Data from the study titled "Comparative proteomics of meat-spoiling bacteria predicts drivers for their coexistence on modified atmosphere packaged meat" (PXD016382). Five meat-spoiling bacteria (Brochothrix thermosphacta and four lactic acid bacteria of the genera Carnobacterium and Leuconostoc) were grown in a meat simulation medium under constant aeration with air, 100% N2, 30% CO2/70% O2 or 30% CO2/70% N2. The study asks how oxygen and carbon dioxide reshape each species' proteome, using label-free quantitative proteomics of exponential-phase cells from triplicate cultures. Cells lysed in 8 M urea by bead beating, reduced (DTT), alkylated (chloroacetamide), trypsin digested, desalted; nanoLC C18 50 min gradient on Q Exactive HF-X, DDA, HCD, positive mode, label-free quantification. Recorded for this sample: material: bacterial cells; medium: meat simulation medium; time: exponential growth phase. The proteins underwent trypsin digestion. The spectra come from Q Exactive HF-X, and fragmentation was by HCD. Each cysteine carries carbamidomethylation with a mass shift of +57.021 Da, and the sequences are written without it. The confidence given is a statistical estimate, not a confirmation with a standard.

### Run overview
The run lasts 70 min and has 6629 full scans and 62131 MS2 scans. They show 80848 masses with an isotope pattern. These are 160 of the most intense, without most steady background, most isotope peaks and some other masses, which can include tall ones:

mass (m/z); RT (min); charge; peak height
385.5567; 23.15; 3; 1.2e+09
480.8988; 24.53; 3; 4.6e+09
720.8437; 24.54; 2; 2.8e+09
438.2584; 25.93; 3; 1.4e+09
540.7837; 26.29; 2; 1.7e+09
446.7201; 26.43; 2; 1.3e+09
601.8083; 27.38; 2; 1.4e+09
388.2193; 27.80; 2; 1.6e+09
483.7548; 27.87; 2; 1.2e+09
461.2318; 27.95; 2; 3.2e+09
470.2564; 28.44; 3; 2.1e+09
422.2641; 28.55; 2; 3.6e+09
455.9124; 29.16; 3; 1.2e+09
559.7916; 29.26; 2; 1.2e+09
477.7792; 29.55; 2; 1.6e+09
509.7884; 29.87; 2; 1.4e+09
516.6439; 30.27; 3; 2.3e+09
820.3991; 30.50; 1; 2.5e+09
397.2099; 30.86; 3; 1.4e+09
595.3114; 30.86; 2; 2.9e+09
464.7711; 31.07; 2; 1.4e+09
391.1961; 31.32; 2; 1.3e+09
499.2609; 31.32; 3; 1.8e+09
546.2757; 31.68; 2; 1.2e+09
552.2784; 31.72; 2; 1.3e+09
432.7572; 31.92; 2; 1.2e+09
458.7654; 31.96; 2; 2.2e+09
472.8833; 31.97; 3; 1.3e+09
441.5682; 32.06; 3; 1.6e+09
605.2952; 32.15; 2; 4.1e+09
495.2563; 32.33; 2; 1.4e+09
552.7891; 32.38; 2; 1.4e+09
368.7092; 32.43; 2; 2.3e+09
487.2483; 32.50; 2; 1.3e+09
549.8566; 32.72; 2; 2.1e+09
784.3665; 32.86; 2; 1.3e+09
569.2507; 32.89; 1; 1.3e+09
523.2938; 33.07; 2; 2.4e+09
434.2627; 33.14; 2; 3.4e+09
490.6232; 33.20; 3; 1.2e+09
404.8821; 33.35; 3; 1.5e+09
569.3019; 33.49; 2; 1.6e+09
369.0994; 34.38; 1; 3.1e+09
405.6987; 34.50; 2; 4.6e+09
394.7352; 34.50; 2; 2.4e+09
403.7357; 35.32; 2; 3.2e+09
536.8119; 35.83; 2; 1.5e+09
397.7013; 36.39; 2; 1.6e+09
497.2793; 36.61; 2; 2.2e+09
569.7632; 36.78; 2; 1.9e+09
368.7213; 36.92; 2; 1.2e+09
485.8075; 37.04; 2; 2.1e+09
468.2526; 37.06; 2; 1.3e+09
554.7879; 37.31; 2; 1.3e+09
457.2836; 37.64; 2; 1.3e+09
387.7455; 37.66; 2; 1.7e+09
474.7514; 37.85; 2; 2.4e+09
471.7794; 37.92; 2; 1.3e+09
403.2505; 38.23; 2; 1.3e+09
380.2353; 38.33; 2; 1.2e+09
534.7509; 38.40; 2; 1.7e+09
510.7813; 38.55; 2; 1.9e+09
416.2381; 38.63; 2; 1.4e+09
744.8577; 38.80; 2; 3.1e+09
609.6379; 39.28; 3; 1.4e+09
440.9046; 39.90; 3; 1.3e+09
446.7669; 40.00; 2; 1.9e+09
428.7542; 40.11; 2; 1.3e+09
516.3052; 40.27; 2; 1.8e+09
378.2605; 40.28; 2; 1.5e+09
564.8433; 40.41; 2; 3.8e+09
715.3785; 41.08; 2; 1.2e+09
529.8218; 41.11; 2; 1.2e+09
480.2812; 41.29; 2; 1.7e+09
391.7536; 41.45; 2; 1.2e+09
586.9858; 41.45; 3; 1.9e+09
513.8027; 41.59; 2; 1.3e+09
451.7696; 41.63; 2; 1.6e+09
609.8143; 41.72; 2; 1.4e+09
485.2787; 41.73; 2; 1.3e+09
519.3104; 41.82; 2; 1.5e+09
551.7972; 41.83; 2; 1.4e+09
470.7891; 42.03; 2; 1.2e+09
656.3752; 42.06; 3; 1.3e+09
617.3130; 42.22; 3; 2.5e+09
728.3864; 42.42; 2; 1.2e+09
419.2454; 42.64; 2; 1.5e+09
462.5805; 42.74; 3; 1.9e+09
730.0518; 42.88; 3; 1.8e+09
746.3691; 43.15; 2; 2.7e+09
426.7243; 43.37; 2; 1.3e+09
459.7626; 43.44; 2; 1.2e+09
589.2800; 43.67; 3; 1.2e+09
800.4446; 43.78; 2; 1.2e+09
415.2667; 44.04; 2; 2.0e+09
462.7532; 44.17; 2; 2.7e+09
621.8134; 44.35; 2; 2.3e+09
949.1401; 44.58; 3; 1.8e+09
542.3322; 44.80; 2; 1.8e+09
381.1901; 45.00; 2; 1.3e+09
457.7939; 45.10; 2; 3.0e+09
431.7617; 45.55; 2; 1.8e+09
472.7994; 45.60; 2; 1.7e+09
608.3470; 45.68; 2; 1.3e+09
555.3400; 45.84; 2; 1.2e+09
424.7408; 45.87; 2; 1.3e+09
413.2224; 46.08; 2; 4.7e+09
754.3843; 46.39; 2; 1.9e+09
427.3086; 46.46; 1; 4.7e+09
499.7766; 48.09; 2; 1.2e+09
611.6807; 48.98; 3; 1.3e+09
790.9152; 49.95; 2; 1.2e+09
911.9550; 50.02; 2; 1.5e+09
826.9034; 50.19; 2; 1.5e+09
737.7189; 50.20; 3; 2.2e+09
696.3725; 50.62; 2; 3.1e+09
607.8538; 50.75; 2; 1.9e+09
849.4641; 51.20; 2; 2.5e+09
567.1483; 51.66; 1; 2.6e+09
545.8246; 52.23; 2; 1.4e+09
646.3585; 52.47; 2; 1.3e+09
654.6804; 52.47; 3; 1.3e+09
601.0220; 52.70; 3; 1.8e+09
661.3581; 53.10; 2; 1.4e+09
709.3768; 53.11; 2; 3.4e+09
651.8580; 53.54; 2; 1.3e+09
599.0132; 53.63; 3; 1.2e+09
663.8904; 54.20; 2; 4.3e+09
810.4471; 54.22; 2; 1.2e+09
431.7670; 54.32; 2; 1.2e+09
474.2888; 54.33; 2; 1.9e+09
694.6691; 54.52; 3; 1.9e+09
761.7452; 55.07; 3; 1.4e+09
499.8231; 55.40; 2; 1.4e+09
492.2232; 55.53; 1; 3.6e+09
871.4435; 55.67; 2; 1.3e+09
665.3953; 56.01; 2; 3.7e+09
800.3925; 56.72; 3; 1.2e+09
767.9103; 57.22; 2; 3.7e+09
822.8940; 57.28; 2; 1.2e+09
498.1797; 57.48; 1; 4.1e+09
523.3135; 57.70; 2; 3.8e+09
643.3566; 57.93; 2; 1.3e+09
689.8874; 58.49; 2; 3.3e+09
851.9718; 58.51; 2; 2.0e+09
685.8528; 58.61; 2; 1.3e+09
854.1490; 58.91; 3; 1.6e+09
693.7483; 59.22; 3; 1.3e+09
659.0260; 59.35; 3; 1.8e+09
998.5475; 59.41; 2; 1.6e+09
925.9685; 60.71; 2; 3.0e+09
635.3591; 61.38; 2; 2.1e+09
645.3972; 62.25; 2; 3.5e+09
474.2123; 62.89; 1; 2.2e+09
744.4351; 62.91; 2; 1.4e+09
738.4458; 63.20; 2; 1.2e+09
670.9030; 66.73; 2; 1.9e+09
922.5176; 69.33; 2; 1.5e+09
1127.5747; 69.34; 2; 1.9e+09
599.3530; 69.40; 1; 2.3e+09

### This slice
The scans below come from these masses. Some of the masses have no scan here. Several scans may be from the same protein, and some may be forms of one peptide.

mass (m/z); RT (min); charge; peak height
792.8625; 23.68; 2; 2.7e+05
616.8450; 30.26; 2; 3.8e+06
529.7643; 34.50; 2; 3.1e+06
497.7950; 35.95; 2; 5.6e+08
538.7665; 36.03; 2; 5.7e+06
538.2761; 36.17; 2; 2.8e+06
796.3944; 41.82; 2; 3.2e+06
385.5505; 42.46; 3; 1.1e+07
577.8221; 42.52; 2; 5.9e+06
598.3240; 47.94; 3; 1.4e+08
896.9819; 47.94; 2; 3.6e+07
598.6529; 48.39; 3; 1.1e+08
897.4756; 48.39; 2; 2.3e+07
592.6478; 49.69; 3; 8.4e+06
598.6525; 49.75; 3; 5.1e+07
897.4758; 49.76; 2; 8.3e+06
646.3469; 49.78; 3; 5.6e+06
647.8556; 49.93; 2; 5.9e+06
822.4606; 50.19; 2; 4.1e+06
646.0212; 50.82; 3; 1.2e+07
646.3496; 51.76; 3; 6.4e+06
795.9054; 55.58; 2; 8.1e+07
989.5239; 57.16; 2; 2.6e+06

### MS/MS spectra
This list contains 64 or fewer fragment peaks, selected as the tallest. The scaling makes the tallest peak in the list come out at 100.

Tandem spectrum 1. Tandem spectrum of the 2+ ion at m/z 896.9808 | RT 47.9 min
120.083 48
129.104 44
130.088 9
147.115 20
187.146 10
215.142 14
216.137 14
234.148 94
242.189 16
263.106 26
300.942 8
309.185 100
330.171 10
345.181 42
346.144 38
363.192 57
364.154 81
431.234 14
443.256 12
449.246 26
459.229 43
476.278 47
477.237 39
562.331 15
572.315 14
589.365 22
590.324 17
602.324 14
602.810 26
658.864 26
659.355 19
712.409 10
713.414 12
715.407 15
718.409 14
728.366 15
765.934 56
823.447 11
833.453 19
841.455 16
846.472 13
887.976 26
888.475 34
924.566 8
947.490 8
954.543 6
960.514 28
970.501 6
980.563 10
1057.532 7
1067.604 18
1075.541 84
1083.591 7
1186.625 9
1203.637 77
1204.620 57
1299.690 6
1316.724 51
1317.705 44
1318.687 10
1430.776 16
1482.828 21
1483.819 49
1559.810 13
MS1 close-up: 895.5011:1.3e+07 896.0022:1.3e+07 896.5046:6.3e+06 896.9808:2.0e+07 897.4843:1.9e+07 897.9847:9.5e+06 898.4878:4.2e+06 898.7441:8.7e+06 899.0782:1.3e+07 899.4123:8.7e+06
Putative peptide: FDTILKDNGAEIIESK
ID confidence: confident, 99%
Protein: Small ribosomal subunit protein bS6 (rpsF, A0AAW9K7K6)
Explained peaks:
mz,ion
120.083,imm. F
129.104,y1-H2O
130.088,y1-NH3
147.115,y1
187.146,int TI-CO
215.142,int TI
216.137,y2-H2O
234.148,y2
242.189,int LK
263.106,b2
330.171,int DTI
345.181,y3-H2O
346.144,b3-H2O
363.192,y3
364.154,b3
443.256,int DTIL
449.246,a4
459.229,b4-H2O
476.278,y4
477.237,b4
562.331,a5
572.315,b5-H2O
589.365,y5
590.324,b5
602.324,y11^2
602.810,b11^2
658.864,y12^2
659.355,b12^2
715.407,y13^2
765.934,y14^2
823.447,y15^2
833.453,b7
846.472,y8
887.976,parent-H2O^2
888.475,parent-NH3^2
947.490,b8
960.514,y9
1057.532,b10-H2O
1075.541,b10
1186.625,y11-NH3
1203.637,y11
1299.690,y12-NH3
1316.724,y12
1430.776,b13
1559.810,b14

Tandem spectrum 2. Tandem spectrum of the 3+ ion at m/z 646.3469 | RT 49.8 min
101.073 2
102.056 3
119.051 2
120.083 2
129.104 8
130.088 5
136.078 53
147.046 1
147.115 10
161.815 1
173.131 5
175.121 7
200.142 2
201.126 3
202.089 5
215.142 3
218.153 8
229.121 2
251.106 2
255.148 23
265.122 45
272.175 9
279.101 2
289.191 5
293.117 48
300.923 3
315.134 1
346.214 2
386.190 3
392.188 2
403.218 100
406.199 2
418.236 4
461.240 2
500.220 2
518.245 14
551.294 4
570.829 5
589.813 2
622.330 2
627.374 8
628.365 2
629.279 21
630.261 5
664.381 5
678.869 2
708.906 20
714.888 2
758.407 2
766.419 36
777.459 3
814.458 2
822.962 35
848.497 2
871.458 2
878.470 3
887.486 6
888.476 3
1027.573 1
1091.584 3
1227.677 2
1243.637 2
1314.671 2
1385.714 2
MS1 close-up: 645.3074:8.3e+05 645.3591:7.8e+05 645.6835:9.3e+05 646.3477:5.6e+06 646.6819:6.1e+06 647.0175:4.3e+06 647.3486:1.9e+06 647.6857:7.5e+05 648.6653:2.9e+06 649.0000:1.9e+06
Putative peptide: YEIN(deam)YIIRPNIEEAAK
ID confidence: confident, 99%
Protein: Small ribosomal subunit protein bS6 (rpsF, A0AAW9K7K6)
Explained peaks:
mz,ion
102.056,imm. E
129.104,y1-H2O
130.088,y1-NH3
136.078,imm. Y
147.115,y1
200.142,y2-H2O
201.126,y2-NH3
218.153,y2
229.121,int IN(deam)
251.106,int N(deam)Y-CO
265.122,a2
279.101,int N(deam)Y
289.191,y3
293.117,b2
392.188,int IN(deam)Y
406.199,b3
418.236,y4
570.829,y10^2
627.374,y11^2
708.906,y12^2
766.419,y13^2
822.962,y14^2
871.458,y8
887.486,y15^2
1027.573,y9

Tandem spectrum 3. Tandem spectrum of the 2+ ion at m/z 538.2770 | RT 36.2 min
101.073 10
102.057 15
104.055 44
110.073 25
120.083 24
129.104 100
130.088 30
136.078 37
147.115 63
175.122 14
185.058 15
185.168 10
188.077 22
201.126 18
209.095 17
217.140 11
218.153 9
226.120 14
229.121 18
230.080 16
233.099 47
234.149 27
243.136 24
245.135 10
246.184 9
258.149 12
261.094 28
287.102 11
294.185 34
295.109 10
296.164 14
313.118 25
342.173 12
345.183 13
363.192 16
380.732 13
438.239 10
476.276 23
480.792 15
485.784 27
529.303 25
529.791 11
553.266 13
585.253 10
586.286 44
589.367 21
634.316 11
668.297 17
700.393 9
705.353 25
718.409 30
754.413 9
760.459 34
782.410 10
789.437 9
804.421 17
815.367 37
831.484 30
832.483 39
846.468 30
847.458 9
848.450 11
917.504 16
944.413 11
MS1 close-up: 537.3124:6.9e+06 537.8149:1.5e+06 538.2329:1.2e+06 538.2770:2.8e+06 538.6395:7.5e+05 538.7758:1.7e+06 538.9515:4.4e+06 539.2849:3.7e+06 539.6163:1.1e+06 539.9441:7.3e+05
Against scan 1, this peptide measures about 717.41 Da lighter. Recurring here: that scan's y1, y2, y3, y4, y5 and y8. Shifted by that mass: scan 1's b8 to 230.080 (b2 here).
Putative peptide: DNGAEIIESK
ID confidence: confident, 99%
Protein: Small ribosomal subunit protein bS6 (rpsF, A0AAW9K7K6)
Explained peaks:
mz,ion
102.057,imm. E
129.104,y1-H2O
130.088,y1-NH3
147.115,y1
230.080,b2
234.149,y2
287.102,b3
345.183,y3-H2O
363.192,y3
476.276,y4
589.367,y5
700.393,y6-H2O
718.409,y6
789.437,y7
846.468,y8
Probable second peptide in the scan: M(ox)TAQHILVADEATAK, 3+, precursor 538.95. Ions: y2 218.153, b5 585.253, y6 634.316, y7 705.353, y8 804.421, y9 917.504

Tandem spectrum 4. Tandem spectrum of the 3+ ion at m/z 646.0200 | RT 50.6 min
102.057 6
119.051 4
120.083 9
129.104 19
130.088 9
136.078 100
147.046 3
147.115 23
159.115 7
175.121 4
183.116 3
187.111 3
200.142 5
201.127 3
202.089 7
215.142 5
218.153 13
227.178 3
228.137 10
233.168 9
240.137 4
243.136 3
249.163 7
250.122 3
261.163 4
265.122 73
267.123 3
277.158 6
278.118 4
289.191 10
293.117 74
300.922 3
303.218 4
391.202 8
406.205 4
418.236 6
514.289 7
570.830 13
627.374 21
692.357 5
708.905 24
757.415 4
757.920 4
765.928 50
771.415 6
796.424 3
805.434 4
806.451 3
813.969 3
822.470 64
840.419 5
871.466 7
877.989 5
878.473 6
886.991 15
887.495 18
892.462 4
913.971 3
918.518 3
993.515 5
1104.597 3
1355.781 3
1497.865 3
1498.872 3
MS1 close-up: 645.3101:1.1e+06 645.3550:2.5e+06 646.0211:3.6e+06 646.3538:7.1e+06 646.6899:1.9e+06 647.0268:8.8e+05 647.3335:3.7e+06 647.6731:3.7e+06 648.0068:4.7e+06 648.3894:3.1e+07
Against scan 2, the neutral mass is about 0.98 Da lighter. Recurring here: that scan's y1, y2, y3, y4, y8, y10^2, y11^2 and y12^2. Shifted by that mass, divided by the ion's charge: scan 2's y13^2 to 765.928, y14^2 to 822.470, y15^2 to 886.991.
Putative peptide: YEINYIIRPNIEEAAK
ID confidence: confident, 99%
Protein: Small ribosomal subunit protein bS6 (rpsF, A0AAW9K7K6)
Explained peaks:
mz,ion
102.057,imm. E
129.104,y1-H2O
130.088,y1-NH3
136.078,imm. Y
147.115,y1
200.142,y2-H2O
201.127,y2-NH3
215.142,int EI-CO
218.153,y2
227.178,int II
228.137,int IN
243.136,int EI
249.163,int YI-CO
250.122,int NY-CO
265.122,a2
277.158,int YI
278.118,int NY
289.191,y3
293.117,b2
391.202,int INY
406.205,b3
418.236,y4
514.289,y9^2
570.830,y10^2
627.374,y11^2
708.905,y12^2
757.415,y13-NH3^2
757.920,y13-NH3^2 13C
765.928,y13^2
822.470,y14^2
871.466,y8
877.989,y15-H2O^2
878.473,y15-NH3^2
886.991,y15^2
887.495,y15^2 13C
892.462,b7-NH3

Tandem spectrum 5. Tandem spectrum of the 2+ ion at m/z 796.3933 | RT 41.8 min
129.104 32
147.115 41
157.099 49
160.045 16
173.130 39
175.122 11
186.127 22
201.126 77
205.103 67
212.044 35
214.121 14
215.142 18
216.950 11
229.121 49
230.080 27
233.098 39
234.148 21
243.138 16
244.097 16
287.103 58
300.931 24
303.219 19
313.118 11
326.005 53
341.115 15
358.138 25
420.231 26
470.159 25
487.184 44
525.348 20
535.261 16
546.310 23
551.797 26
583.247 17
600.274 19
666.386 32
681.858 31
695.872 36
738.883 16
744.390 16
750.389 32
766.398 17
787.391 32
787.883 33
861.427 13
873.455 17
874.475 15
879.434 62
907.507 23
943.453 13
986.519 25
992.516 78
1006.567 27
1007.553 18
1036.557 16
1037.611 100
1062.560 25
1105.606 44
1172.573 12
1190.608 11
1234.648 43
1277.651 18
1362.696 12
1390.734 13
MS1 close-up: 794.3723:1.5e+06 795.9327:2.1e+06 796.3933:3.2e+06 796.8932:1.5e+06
Relative to scan 3, the neutral mass is about 516.23 Da heavier. Recurring here: that scan's b2, b3, y1 and y2. Shifted by that mass: that scan's y3 to 879.434 (y7 here), y4 to 992.516 (y8 here), y5 to 1105.606 (y9 here), y6 to 1234.648 (y10 here).
Putative peptide: DNGAEIIESKDWSK
ID confidence: confident, 99%
Protein: Small ribosomal subunit protein bS6 (rpsF, A0AAW9K7K6)
Explained peaks:
mz,ion
129.104,y1-H2O
147.115,y1
230.080,b2
234.148,y2
287.103,b3
341.115,b4-NH3
358.138,b4
420.231,y3
470.159,b5-NH3
487.184,b5
535.261,y4
583.247,b6-NH3
600.274,b6
681.858,y12^2
738.883,y13^2
750.389,y6
787.391,parent-H2O^2
787.883,parent-NH3^2
861.427,y7-H2O
879.434,y7
992.516,y8
1105.606,y9
1234.648,y10

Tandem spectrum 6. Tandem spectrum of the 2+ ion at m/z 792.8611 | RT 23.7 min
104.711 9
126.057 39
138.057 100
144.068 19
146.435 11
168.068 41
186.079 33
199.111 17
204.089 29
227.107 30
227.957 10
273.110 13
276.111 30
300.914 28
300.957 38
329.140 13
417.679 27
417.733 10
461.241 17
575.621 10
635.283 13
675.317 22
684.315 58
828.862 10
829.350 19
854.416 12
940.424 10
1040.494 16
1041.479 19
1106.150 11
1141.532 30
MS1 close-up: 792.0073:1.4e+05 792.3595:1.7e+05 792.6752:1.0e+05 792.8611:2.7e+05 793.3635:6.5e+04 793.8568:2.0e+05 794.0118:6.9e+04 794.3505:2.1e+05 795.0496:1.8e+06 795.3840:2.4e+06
Putative peptide: not identified

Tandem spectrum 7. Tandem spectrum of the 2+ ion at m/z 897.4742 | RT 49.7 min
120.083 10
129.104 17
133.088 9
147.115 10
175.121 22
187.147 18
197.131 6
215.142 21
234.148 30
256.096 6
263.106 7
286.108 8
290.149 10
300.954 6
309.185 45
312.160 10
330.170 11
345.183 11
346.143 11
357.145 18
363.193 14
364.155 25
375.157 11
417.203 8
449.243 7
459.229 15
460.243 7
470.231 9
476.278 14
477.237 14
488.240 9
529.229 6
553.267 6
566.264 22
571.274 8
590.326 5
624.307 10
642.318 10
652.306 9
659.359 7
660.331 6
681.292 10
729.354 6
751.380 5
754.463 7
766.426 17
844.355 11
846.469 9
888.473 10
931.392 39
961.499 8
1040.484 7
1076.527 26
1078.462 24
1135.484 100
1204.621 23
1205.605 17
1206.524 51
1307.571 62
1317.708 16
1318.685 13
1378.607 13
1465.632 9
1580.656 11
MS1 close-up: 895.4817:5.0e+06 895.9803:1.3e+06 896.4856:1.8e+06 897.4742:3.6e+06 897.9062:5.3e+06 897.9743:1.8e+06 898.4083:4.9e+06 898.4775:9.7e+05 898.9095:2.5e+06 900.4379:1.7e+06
Compared with scan 1, this peptide measures about 0.99 Da heavier. The peaks in common include scan 1's b3, b4, b5, y1, y2, y3, y4 and y8. Moved by the same mass, divided by the ion's charge: that scan's y9 to 961.499, y11 to 1204.621, y12 to 1317.708, y12^2 to 659.359, y14^2 to 766.426.
Putative peptide: FDTILKDN(deam)GAEIIESK
ID confidence: confident, 98%
Protein: Small ribosomal subunit protein bS6 (rpsF, A0AAW9K7K6)
Explained peaks:
mz,ion
120.083,imm. F
129.104,y1-H2O
147.115,y1
234.148,y2
263.106,b2
312.160,int DTI-H2O
330.170,int DTI
345.183,y3-H2O
346.143,b3-H2O
363.193,y3
364.155,b3
449.243,a4
459.229,b4-H2O
476.278,y4
477.237,b4
590.326,b5
659.359,y12^2
766.426,y14^2
846.469,y8
888.473,parent-H2O^2
961.499,y9
1204.621,y11
1317.708,y12

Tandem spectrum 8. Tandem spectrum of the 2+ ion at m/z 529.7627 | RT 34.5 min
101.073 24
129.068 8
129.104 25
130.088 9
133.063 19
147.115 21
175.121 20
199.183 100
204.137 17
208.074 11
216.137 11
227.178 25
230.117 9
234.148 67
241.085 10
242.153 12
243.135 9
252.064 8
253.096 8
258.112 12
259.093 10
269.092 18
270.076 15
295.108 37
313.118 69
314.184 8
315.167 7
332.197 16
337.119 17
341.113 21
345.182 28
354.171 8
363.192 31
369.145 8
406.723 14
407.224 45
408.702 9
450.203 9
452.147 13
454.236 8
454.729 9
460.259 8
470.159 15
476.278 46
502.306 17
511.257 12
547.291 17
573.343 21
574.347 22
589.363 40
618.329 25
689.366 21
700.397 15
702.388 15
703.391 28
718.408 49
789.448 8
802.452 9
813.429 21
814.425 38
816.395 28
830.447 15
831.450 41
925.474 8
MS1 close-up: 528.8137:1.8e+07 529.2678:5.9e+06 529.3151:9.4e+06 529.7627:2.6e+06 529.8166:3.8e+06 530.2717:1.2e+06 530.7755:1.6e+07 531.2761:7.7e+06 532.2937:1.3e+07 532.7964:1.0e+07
Against scan 3, this peptide measures about 17.03 Da lighter. Shared peaks include that scan's y1, y2, y3, y4, y5, y6 and y7. Shifted by that mass: that scan's b3 to 270.076.
Putative peptide: DN(-nh3)GAEIIESK
ID confidence: likely, 70%
Other contenders: none of these - unlikely, 30%
Protein: Small ribosomal subunit protein bS6 (rpsF, A0AAW9K7K6), if the peptide is right
Explained peaks:
mz,ion
129.104,y1-H2O
130.088,y1-NH3
147.115,y1
216.137,y2-H2O
234.148,y2
252.064,b3-H2O
258.112,int GAE
270.076,b3
313.118,a4
341.113,b4
345.182,y3-H2O
363.192,y3
452.147,b5-H2O
470.159,b5
476.278,y4
589.363,y5
700.397,y6-H2O
718.408,y6
789.448,y7
925.474,y9-H2O

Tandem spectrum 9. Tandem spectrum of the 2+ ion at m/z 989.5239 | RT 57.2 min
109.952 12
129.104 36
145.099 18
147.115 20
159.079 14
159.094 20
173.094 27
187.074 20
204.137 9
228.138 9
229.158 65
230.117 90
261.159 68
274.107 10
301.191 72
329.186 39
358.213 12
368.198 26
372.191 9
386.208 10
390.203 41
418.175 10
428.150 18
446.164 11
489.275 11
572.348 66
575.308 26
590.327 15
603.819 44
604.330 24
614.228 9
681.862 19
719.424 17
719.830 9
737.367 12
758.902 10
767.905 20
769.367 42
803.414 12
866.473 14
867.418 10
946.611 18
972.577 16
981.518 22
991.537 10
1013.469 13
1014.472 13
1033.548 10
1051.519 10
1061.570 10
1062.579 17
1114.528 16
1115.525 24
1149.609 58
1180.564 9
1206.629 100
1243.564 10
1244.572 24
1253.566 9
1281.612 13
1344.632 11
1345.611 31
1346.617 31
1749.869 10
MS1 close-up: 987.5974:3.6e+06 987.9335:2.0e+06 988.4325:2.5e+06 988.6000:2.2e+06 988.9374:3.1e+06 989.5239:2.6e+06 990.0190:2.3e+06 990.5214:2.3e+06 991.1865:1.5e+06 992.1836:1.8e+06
Putative peptide: no confident match

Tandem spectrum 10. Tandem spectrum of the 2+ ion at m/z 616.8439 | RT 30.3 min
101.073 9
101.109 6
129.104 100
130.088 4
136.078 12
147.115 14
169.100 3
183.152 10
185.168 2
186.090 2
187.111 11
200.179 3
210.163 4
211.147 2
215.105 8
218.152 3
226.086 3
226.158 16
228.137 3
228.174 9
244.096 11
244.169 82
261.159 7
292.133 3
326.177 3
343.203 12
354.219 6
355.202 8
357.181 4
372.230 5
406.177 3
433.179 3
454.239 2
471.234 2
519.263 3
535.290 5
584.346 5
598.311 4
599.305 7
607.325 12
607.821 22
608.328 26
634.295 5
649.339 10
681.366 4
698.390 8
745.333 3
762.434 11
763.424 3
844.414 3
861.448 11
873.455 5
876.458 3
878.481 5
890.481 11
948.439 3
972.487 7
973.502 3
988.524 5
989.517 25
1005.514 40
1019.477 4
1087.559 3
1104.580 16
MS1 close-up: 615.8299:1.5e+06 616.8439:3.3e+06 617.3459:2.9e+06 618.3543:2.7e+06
Putative peptide: unassigned

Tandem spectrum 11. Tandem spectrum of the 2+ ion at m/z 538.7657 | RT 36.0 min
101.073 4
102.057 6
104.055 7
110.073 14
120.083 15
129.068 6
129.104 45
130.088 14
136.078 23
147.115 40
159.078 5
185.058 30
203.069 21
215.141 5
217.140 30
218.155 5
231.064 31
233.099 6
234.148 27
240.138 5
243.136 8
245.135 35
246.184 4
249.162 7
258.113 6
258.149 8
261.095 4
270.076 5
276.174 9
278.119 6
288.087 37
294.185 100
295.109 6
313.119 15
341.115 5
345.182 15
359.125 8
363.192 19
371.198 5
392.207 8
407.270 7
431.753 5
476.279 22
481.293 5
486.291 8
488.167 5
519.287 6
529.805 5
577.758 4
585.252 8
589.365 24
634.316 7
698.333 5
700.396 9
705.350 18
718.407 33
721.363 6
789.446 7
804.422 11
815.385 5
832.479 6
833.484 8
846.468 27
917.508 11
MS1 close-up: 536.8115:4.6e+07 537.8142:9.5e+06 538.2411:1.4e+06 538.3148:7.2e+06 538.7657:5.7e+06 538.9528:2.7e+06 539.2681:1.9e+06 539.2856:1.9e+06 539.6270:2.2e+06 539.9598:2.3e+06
Compared with scan 3, this peptide measures about 0.98 Da heavier. The peaks in common include that scan's y1, y2, y3, y4, y5, y6, y7 and y8. Shifted by that mass: scan 3's b2 to 231.064, b3 to 288.087.
Putative peptide: DN(deam)GAEIIESK
ID confidence: confident, 98%
Protein: Small ribosomal subunit protein bS6 (rpsF, A0AAW9K7K6)
Explained peaks:
mz,ion
102.057,imm. E
129.104,y1-H2O
130.088,y1-NH3
147.115,y1
203.069,a2
231.064,b2
234.148,y2
258.113,int GAE
270.076,b3-H2O
288.087,b3
341.115,b4-H2O
345.182,y3-H2O
359.125,b4
363.192,y3
371.198,int GAEI
476.279,y4
488.167,b5
589.365,y5
700.396,y6-H2O
718.407,y6
789.446,y7
846.468,y8

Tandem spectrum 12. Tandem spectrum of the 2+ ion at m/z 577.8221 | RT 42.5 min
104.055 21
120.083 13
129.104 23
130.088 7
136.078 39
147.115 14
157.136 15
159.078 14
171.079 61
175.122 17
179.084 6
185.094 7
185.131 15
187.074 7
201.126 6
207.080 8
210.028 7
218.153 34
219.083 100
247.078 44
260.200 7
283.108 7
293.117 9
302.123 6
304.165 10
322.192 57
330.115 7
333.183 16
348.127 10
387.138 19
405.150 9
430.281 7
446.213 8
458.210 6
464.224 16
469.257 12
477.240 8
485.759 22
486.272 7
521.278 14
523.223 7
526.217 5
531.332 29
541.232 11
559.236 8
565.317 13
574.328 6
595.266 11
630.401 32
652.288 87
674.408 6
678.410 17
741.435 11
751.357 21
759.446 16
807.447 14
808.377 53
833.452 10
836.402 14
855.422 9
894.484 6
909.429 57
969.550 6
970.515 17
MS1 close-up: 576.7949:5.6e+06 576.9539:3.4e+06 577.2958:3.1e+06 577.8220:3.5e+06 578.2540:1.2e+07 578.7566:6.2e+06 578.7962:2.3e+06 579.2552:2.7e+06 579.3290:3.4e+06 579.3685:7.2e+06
Putative peptide: LAYEIKDFR
ID confidence: confident, 99%
Protein: Small ribosomal subunit protein bS6 (rpsF, A0AAW9K7K6)
Explained peaks:
mz,ion
120.083,imm. F
136.078,imm. Y
157.136,a2
175.122,y1
185.131,b2
322.192,y2
477.240,b4
485.759,y7^2
521.278,y8^2
565.317,y4
807.447,y6
833.452,b7
970.515,y7
Probable second peptide in the scan: DMTGVGMMDAK, 2+, precursor 578.25. Ions: y1 147.115, y2 218.153, b2 247.078, y3 333.183, b3 348.127, b4 405.150, y4 464.224, y5 595.266, y6 652.288, y7 751.357, y8 808.377, y9 909.429

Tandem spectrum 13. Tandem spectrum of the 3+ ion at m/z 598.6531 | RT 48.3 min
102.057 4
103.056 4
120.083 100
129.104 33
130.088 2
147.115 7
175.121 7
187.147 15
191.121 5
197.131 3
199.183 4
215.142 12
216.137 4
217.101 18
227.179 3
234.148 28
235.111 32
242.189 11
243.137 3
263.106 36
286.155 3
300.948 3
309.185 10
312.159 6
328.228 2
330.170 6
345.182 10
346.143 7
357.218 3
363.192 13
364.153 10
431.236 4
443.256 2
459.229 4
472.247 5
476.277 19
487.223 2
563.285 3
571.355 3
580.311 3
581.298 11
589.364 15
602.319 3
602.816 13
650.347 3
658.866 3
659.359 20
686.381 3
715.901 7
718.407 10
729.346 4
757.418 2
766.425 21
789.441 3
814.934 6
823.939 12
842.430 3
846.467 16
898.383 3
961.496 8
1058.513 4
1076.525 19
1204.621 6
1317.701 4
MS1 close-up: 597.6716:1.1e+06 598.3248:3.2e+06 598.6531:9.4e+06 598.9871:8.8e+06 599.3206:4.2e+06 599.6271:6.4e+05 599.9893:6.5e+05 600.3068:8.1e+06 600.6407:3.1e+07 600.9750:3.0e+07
The same neutral mass as scan 7, in a different charge state. Shared peaks include that scan's y3, y4, y8, y9, y11, y12, y12^2 and y14^2.
Putative peptide: FDTILKDN(deam)GAEIIESK
ID confidence: confident, 99%
Protein: Small ribosomal subunit protein bS6 (rpsF, A0AAW9K7K6)
Explained peaks:
mz,ion
102.057,imm. E
120.083,imm. F
129.104,y1-H2O
130.088,y1-NH3
147.115,y1
187.147,int TI-CO
197.131,int TI-H2O
199.183,int IL-CO
215.142,int TI
216.137,y2-H2O
227.179,int IL
234.148,y2
235.111,a2
242.189,int LK
243.137,int EI
263.106,b2
312.159,int DTI-H2O
328.228,int TIL
330.170,int DTI
345.182,y3-H2O
346.143,b3-H2O
357.218,int LKD
363.192,y3
364.153,b3
443.256,int DTIL
459.229,b4-H2O
472.247,y9-H2O^2
476.277,y4
571.355,y5-H2O
589.364,y5
602.816,y11^2
650.347,y12-H2O^2
659.359,y12^2
715.901,y13^2
718.407,y6
757.418,y14-H2O^2
766.425,y14^2
789.441,y7
814.934,y15-H2O^2
823.939,y15^2
846.467,y8
961.496,y9
1204.621,y11
1317.701,y12

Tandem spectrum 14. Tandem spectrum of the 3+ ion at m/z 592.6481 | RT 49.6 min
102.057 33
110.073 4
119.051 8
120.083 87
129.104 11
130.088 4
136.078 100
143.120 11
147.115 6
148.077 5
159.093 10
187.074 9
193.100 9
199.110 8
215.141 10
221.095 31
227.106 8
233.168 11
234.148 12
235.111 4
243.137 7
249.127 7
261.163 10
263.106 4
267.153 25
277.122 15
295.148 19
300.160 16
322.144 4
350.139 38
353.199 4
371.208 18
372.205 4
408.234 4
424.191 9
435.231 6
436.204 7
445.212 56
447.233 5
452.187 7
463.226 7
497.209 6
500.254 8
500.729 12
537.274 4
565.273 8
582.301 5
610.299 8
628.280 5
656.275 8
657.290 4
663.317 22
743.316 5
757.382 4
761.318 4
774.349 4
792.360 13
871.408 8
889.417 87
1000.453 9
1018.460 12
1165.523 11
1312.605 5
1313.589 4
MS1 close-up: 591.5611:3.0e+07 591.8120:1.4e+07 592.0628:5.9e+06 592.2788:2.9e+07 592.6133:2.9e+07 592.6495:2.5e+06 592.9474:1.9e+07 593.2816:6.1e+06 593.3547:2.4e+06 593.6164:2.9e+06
Putative peptide: unassigned

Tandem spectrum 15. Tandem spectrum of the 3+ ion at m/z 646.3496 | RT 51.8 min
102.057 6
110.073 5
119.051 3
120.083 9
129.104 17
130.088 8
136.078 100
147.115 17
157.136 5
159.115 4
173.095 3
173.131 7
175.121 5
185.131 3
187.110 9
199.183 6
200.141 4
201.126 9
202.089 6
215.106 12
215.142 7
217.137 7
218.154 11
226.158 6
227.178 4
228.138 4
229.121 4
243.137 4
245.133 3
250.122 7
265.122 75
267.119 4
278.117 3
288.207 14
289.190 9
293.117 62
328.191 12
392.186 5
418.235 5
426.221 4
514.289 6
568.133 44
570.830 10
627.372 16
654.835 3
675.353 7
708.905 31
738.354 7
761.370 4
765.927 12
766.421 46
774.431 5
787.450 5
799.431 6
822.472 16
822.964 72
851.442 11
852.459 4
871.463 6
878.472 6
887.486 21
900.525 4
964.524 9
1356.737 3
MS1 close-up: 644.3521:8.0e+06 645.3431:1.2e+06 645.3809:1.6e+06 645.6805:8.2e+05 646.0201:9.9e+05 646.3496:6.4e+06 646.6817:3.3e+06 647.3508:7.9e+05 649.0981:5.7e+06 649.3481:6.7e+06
Same precursor as scan 2, but 2 min later. Recurring here: that scan's y4, y8, y10^2, y11^2, y12^2, y13^2, y14^2 and y15^2.
Putative peptide: YEIN(deam)YIIRPNIEEAAK
ID confidence: confident, 98%
Protein: Small ribosomal subunit protein bS6 (rpsF, A0AAW9K7K6)
Explained peaks:
mz,ion
102.057,imm. E
129.104,y1-H2O
130.088,y1-NH3
136.078,imm. Y
147.115,y1
199.183,int II-CO
200.141,y2-H2O
201.126,y2-NH3
215.142,int EI-CO
218.154,y2
227.178,int II
228.138,int NI
229.121,int IN(deam)
243.137,int EI
265.122,a2
289.190,y3
293.117,b2
392.186,int IN(deam)Y
418.235,y4
514.289,y9^2
570.830,y10^2
627.372,y11^2
708.905,y12^2
766.421,y13^2
822.964,y14^2
851.442,b14-H2O^2
871.463,y8
878.472,y15-H2O^2
887.486,y15^2

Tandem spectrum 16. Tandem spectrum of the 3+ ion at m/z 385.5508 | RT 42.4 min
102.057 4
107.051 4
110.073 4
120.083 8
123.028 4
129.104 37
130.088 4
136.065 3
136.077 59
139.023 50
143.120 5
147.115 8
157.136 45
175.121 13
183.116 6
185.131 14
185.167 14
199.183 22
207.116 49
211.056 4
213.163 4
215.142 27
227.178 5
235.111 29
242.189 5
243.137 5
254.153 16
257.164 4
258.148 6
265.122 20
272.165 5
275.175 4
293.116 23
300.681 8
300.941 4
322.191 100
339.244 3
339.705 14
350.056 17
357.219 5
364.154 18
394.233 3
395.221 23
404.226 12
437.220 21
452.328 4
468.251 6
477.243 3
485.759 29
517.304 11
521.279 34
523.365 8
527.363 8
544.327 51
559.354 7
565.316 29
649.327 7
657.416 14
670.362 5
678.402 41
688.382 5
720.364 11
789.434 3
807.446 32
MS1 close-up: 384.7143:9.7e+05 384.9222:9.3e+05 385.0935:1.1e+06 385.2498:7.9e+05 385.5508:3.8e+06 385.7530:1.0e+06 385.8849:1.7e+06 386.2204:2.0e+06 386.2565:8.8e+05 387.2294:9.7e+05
Same neutral mass as scan 12, in a different charge state and at about the same time. Recurring here: that scan's b2, b4, y1, y2, y4, y6, y7^2 and y8^2.
Putative peptide: LAYEIKDFR
ID confidence: confident, 99%
Protein: Small ribosomal subunit protein bS6 (rpsF, A0AAW9K7K6)
Explained peaks:
mz,ion
102.057,imm. E
120.083,imm. F
136.077,imm. Y
157.136,a2
175.121,y1
185.131,b2
207.116,int AY-CO
215.142,int EI-CO
235.111,int AY
242.189,int IK
243.137,int EI
265.122,int YE-CO
293.116,int YE
322.191,y2
339.705,y5^2
357.219,int IKD
364.154,int AYE
395.221,y6-H2O^2
404.226,y6^2
437.220,y3
477.243,b4
485.759,y7^2
521.279,y8^2
565.316,y4
678.402,y5
789.434,y6-H2O
807.446,y6

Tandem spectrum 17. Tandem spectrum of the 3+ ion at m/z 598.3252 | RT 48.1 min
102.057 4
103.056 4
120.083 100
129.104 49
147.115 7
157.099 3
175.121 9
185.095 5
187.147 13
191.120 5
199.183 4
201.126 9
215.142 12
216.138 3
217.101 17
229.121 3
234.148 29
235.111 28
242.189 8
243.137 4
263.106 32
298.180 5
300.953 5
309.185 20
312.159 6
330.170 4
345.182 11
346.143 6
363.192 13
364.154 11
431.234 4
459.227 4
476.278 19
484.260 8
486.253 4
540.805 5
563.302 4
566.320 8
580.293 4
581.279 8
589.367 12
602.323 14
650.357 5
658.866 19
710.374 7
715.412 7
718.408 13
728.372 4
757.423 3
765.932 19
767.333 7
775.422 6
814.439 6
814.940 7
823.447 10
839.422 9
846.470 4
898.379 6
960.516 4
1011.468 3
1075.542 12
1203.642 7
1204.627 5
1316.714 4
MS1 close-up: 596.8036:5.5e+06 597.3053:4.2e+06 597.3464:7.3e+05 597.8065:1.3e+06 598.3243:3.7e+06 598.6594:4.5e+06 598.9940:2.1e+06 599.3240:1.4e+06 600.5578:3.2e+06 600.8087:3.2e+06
The same neutral mass as scan 1, in a different charge state and at about the same time. Shared peaks include that scan's y9, y11, y11^2, y12, y12^2, y13^2, y14^2 and y15^2.
Putative peptide: FDTILKDNGAEIIESK
ID confidence: confident, 99%
Protein: Small ribosomal subunit protein bS6 (rpsF, A0AAW9K7K6)
Explained peaks:
mz,ion
102.057,imm. E
120.083,imm. F
129.104,y1-H2O
147.115,y1
187.147,int TI-CO
215.142,int TI
216.138,y2-H2O
234.148,y2
235.111,a2
242.189,int LK
243.137,int EI
263.106,b2
312.159,int DTI-H2O
330.170,int DTI
345.182,y3-H2O
346.143,b3-H2O
363.192,y3
364.154,b3
459.227,b4-H2O
476.278,y4
589.367,y5
602.323,y11^2
650.357,y12-NH3^2
658.866,y12^2
715.412,y13^2
718.408,y6
757.423,y14-NH3^2
765.932,y14^2
814.439,y15-H2O^2
814.940,y15-NH3^2
823.447,y15^2
846.470,y8
960.516,y9
1203.642,y11
1316.714,y12

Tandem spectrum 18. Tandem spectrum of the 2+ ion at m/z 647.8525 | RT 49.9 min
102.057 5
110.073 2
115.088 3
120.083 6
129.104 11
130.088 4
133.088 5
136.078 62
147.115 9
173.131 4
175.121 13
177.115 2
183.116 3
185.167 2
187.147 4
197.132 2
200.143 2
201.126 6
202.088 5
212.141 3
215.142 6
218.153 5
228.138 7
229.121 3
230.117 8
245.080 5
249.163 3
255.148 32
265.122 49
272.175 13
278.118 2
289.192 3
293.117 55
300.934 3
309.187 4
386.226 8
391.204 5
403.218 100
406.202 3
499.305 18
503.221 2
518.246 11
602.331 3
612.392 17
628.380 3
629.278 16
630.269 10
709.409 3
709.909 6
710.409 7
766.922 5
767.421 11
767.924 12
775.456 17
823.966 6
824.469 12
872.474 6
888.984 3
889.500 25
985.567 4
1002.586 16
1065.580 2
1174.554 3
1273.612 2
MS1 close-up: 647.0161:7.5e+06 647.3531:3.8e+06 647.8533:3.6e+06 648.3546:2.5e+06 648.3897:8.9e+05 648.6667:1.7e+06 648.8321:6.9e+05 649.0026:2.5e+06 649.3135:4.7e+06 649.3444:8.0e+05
Compared with scan 4, this peptide measures about 641.35 Da lighter. Recurring here: scan 4's b2 and b3. Moved by the same mass: that scan's y8 to 230.117 (y2 here).
Putative peptide: YEINYIIRPN
ID confidence: confident, 99%
Protein: Small ribosomal subunit protein bS6 (rpsF, A0AAW9K7K6)
Explained peaks:
mz,ion
102.057,imm. E
136.078,imm. Y
200.143,int IN-CO
228.138,int IN
230.117,y2
265.122,a2
278.118,int NY
293.117,b2
391.204,int INY
406.202,b3
499.305,y4
503.221,b4-NH3
612.392,y5
775.456,y6
872.474,y7-NH3
889.500,y7
985.567,y8-NH3
1002.586,y8
1065.580,b8

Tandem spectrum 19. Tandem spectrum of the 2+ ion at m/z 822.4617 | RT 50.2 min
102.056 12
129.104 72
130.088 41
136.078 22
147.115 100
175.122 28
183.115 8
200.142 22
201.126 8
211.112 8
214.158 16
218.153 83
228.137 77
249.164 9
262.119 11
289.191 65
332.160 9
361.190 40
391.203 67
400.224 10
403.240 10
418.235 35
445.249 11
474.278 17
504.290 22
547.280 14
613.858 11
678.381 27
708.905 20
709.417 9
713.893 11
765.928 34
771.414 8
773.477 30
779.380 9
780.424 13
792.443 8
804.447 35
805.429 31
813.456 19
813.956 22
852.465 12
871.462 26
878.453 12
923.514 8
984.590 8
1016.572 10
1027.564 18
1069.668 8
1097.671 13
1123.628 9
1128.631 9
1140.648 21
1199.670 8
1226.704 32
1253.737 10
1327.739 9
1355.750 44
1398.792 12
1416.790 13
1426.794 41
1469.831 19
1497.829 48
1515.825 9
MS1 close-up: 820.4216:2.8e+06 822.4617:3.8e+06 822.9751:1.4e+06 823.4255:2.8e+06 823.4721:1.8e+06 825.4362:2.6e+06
Compared with scan 4, the neutral mass is about 292.13 Da lighter. The peaks in common include that scan's y1, y2, y3, y4, y8, y12^2 and y13^2.
Putative peptide: INYIIRPNIEEAAK
ID confidence: probable, 90%
Protein: Small ribosomal subunit protein bS6 (rpsF, A0AAW9K7K6)
Explained peaks:
mz,ion
102.056,imm. E
129.104,y1-H2O
130.088,y1-NH3
136.078,imm. Y
147.115,y1
200.142,a2
201.126,y2-NH3
211.112,b2-NH3
218.153,y2
228.137,b2
289.191,y3
391.203,b3
400.224,y4-H2O
418.235,y4
504.290,b4
547.280,y5
613.858,b10^2
678.381,b11^2
708.905,y12^2
713.893,b12^2
765.928,y13^2
773.477,b6
813.956,parent-NH3^2
871.462,y8
1027.564,y9
1069.668,a9
1097.671,b9
1123.628,y10-NH3
1140.648,y10
1226.704,b10
1253.737,y11
1355.750,b11
1398.792,y12-H2O
1426.794,b12
1469.831,a13
1497.829,b13

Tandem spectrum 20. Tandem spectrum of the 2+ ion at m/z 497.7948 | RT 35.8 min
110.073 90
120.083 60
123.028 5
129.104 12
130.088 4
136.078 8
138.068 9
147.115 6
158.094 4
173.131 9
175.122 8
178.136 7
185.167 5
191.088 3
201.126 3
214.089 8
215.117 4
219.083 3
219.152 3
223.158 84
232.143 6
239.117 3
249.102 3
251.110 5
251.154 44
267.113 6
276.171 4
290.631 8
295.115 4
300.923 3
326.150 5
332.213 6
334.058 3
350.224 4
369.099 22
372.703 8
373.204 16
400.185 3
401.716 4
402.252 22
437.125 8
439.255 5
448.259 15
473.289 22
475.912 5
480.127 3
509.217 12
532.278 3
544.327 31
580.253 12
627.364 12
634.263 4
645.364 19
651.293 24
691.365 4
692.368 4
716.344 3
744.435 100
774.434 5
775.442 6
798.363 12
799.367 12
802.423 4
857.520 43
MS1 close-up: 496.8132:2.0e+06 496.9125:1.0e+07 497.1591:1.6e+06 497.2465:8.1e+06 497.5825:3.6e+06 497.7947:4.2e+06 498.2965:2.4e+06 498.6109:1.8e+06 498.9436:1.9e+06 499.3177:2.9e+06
Putative peptide: HIVIREEV
ID confidence: confident, 99%
Protein: Small ribosomal subunit protein bS6 (rpsF, A0AAW9K7K6)
Explained peaks:
mz,ion
110.073,imm. H
223.158,a2
251.154,b2
332.213,b3-H2O
350.224,b3
439.255,b7^2
532.278,y4
645.364,y5
744.435,y6
857.520,y7
Probable second peptide in the scan: HEQNAAFM(ox)AAGIGR, 3+, precursor 496.91. Ions: y1 175.122, y2 232.143, b2 267.113, y4 402.252, y5 473.289, b4 509.217, y6 544.327, b5 580.253, b6 651.293, y7 691.365, b7 798.363

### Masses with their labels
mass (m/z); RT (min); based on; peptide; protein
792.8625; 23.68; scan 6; unlabelled; -
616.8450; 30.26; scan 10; unlabelled; -
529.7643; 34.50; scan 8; DN(-nh3)GAEIIESK (uncertain); rpsF, if the peptide is right
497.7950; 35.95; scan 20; HIVIREEV; rpsF
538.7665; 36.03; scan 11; DN(deam)GAEIIESK; rpsF
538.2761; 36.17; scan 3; DNGAEIIESK; rpsF
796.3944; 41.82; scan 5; DNGAEIIESKDWSK; rpsF
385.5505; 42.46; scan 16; LAYEIKDFR; rpsF
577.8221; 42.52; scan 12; LAYEIKDFR; rpsF
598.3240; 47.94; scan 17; FDTILKDNGAEIIESK; rpsF
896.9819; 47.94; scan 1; FDTILKDNGAEIIESK; rpsF
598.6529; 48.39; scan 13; FDTILKDN(deam)GAEIIESK; rpsF
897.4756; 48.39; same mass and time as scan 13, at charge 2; FDTILKDN(deam)GAEIIESK; rpsF
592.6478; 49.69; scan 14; unlabelled; -
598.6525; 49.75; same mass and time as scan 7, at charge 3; FDTILKDN(deam)GAEIIESK; rpsF
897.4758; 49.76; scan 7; FDTILKDN(deam)GAEIIESK; rpsF
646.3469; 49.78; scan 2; YEIN(deam)YIIRPNIEEAAK; rpsF
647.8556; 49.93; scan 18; YEINYIIRPN; rpsF
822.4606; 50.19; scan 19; INYIIRPNIEEAAK; rpsF
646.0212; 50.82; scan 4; YEINYIIRPNIEEAAK; rpsF
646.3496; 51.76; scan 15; YEIN(deam)YIIRPNIEEAAK; rpsF
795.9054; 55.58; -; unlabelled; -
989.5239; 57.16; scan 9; unlabelled; -

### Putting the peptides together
- Scans 1, 2, 3, 4, 5, 7, 11, 12, 13, 15, 16, 17, 18, 19 and 20: 8 peptides of Small ribosomal subunit protein bS6 (rpsF, A0AAW9K7K6). These scans cover residues 7-22, 29-48, 51-59 and 92-99 of its 99 residues. Scan 8 may belong here too.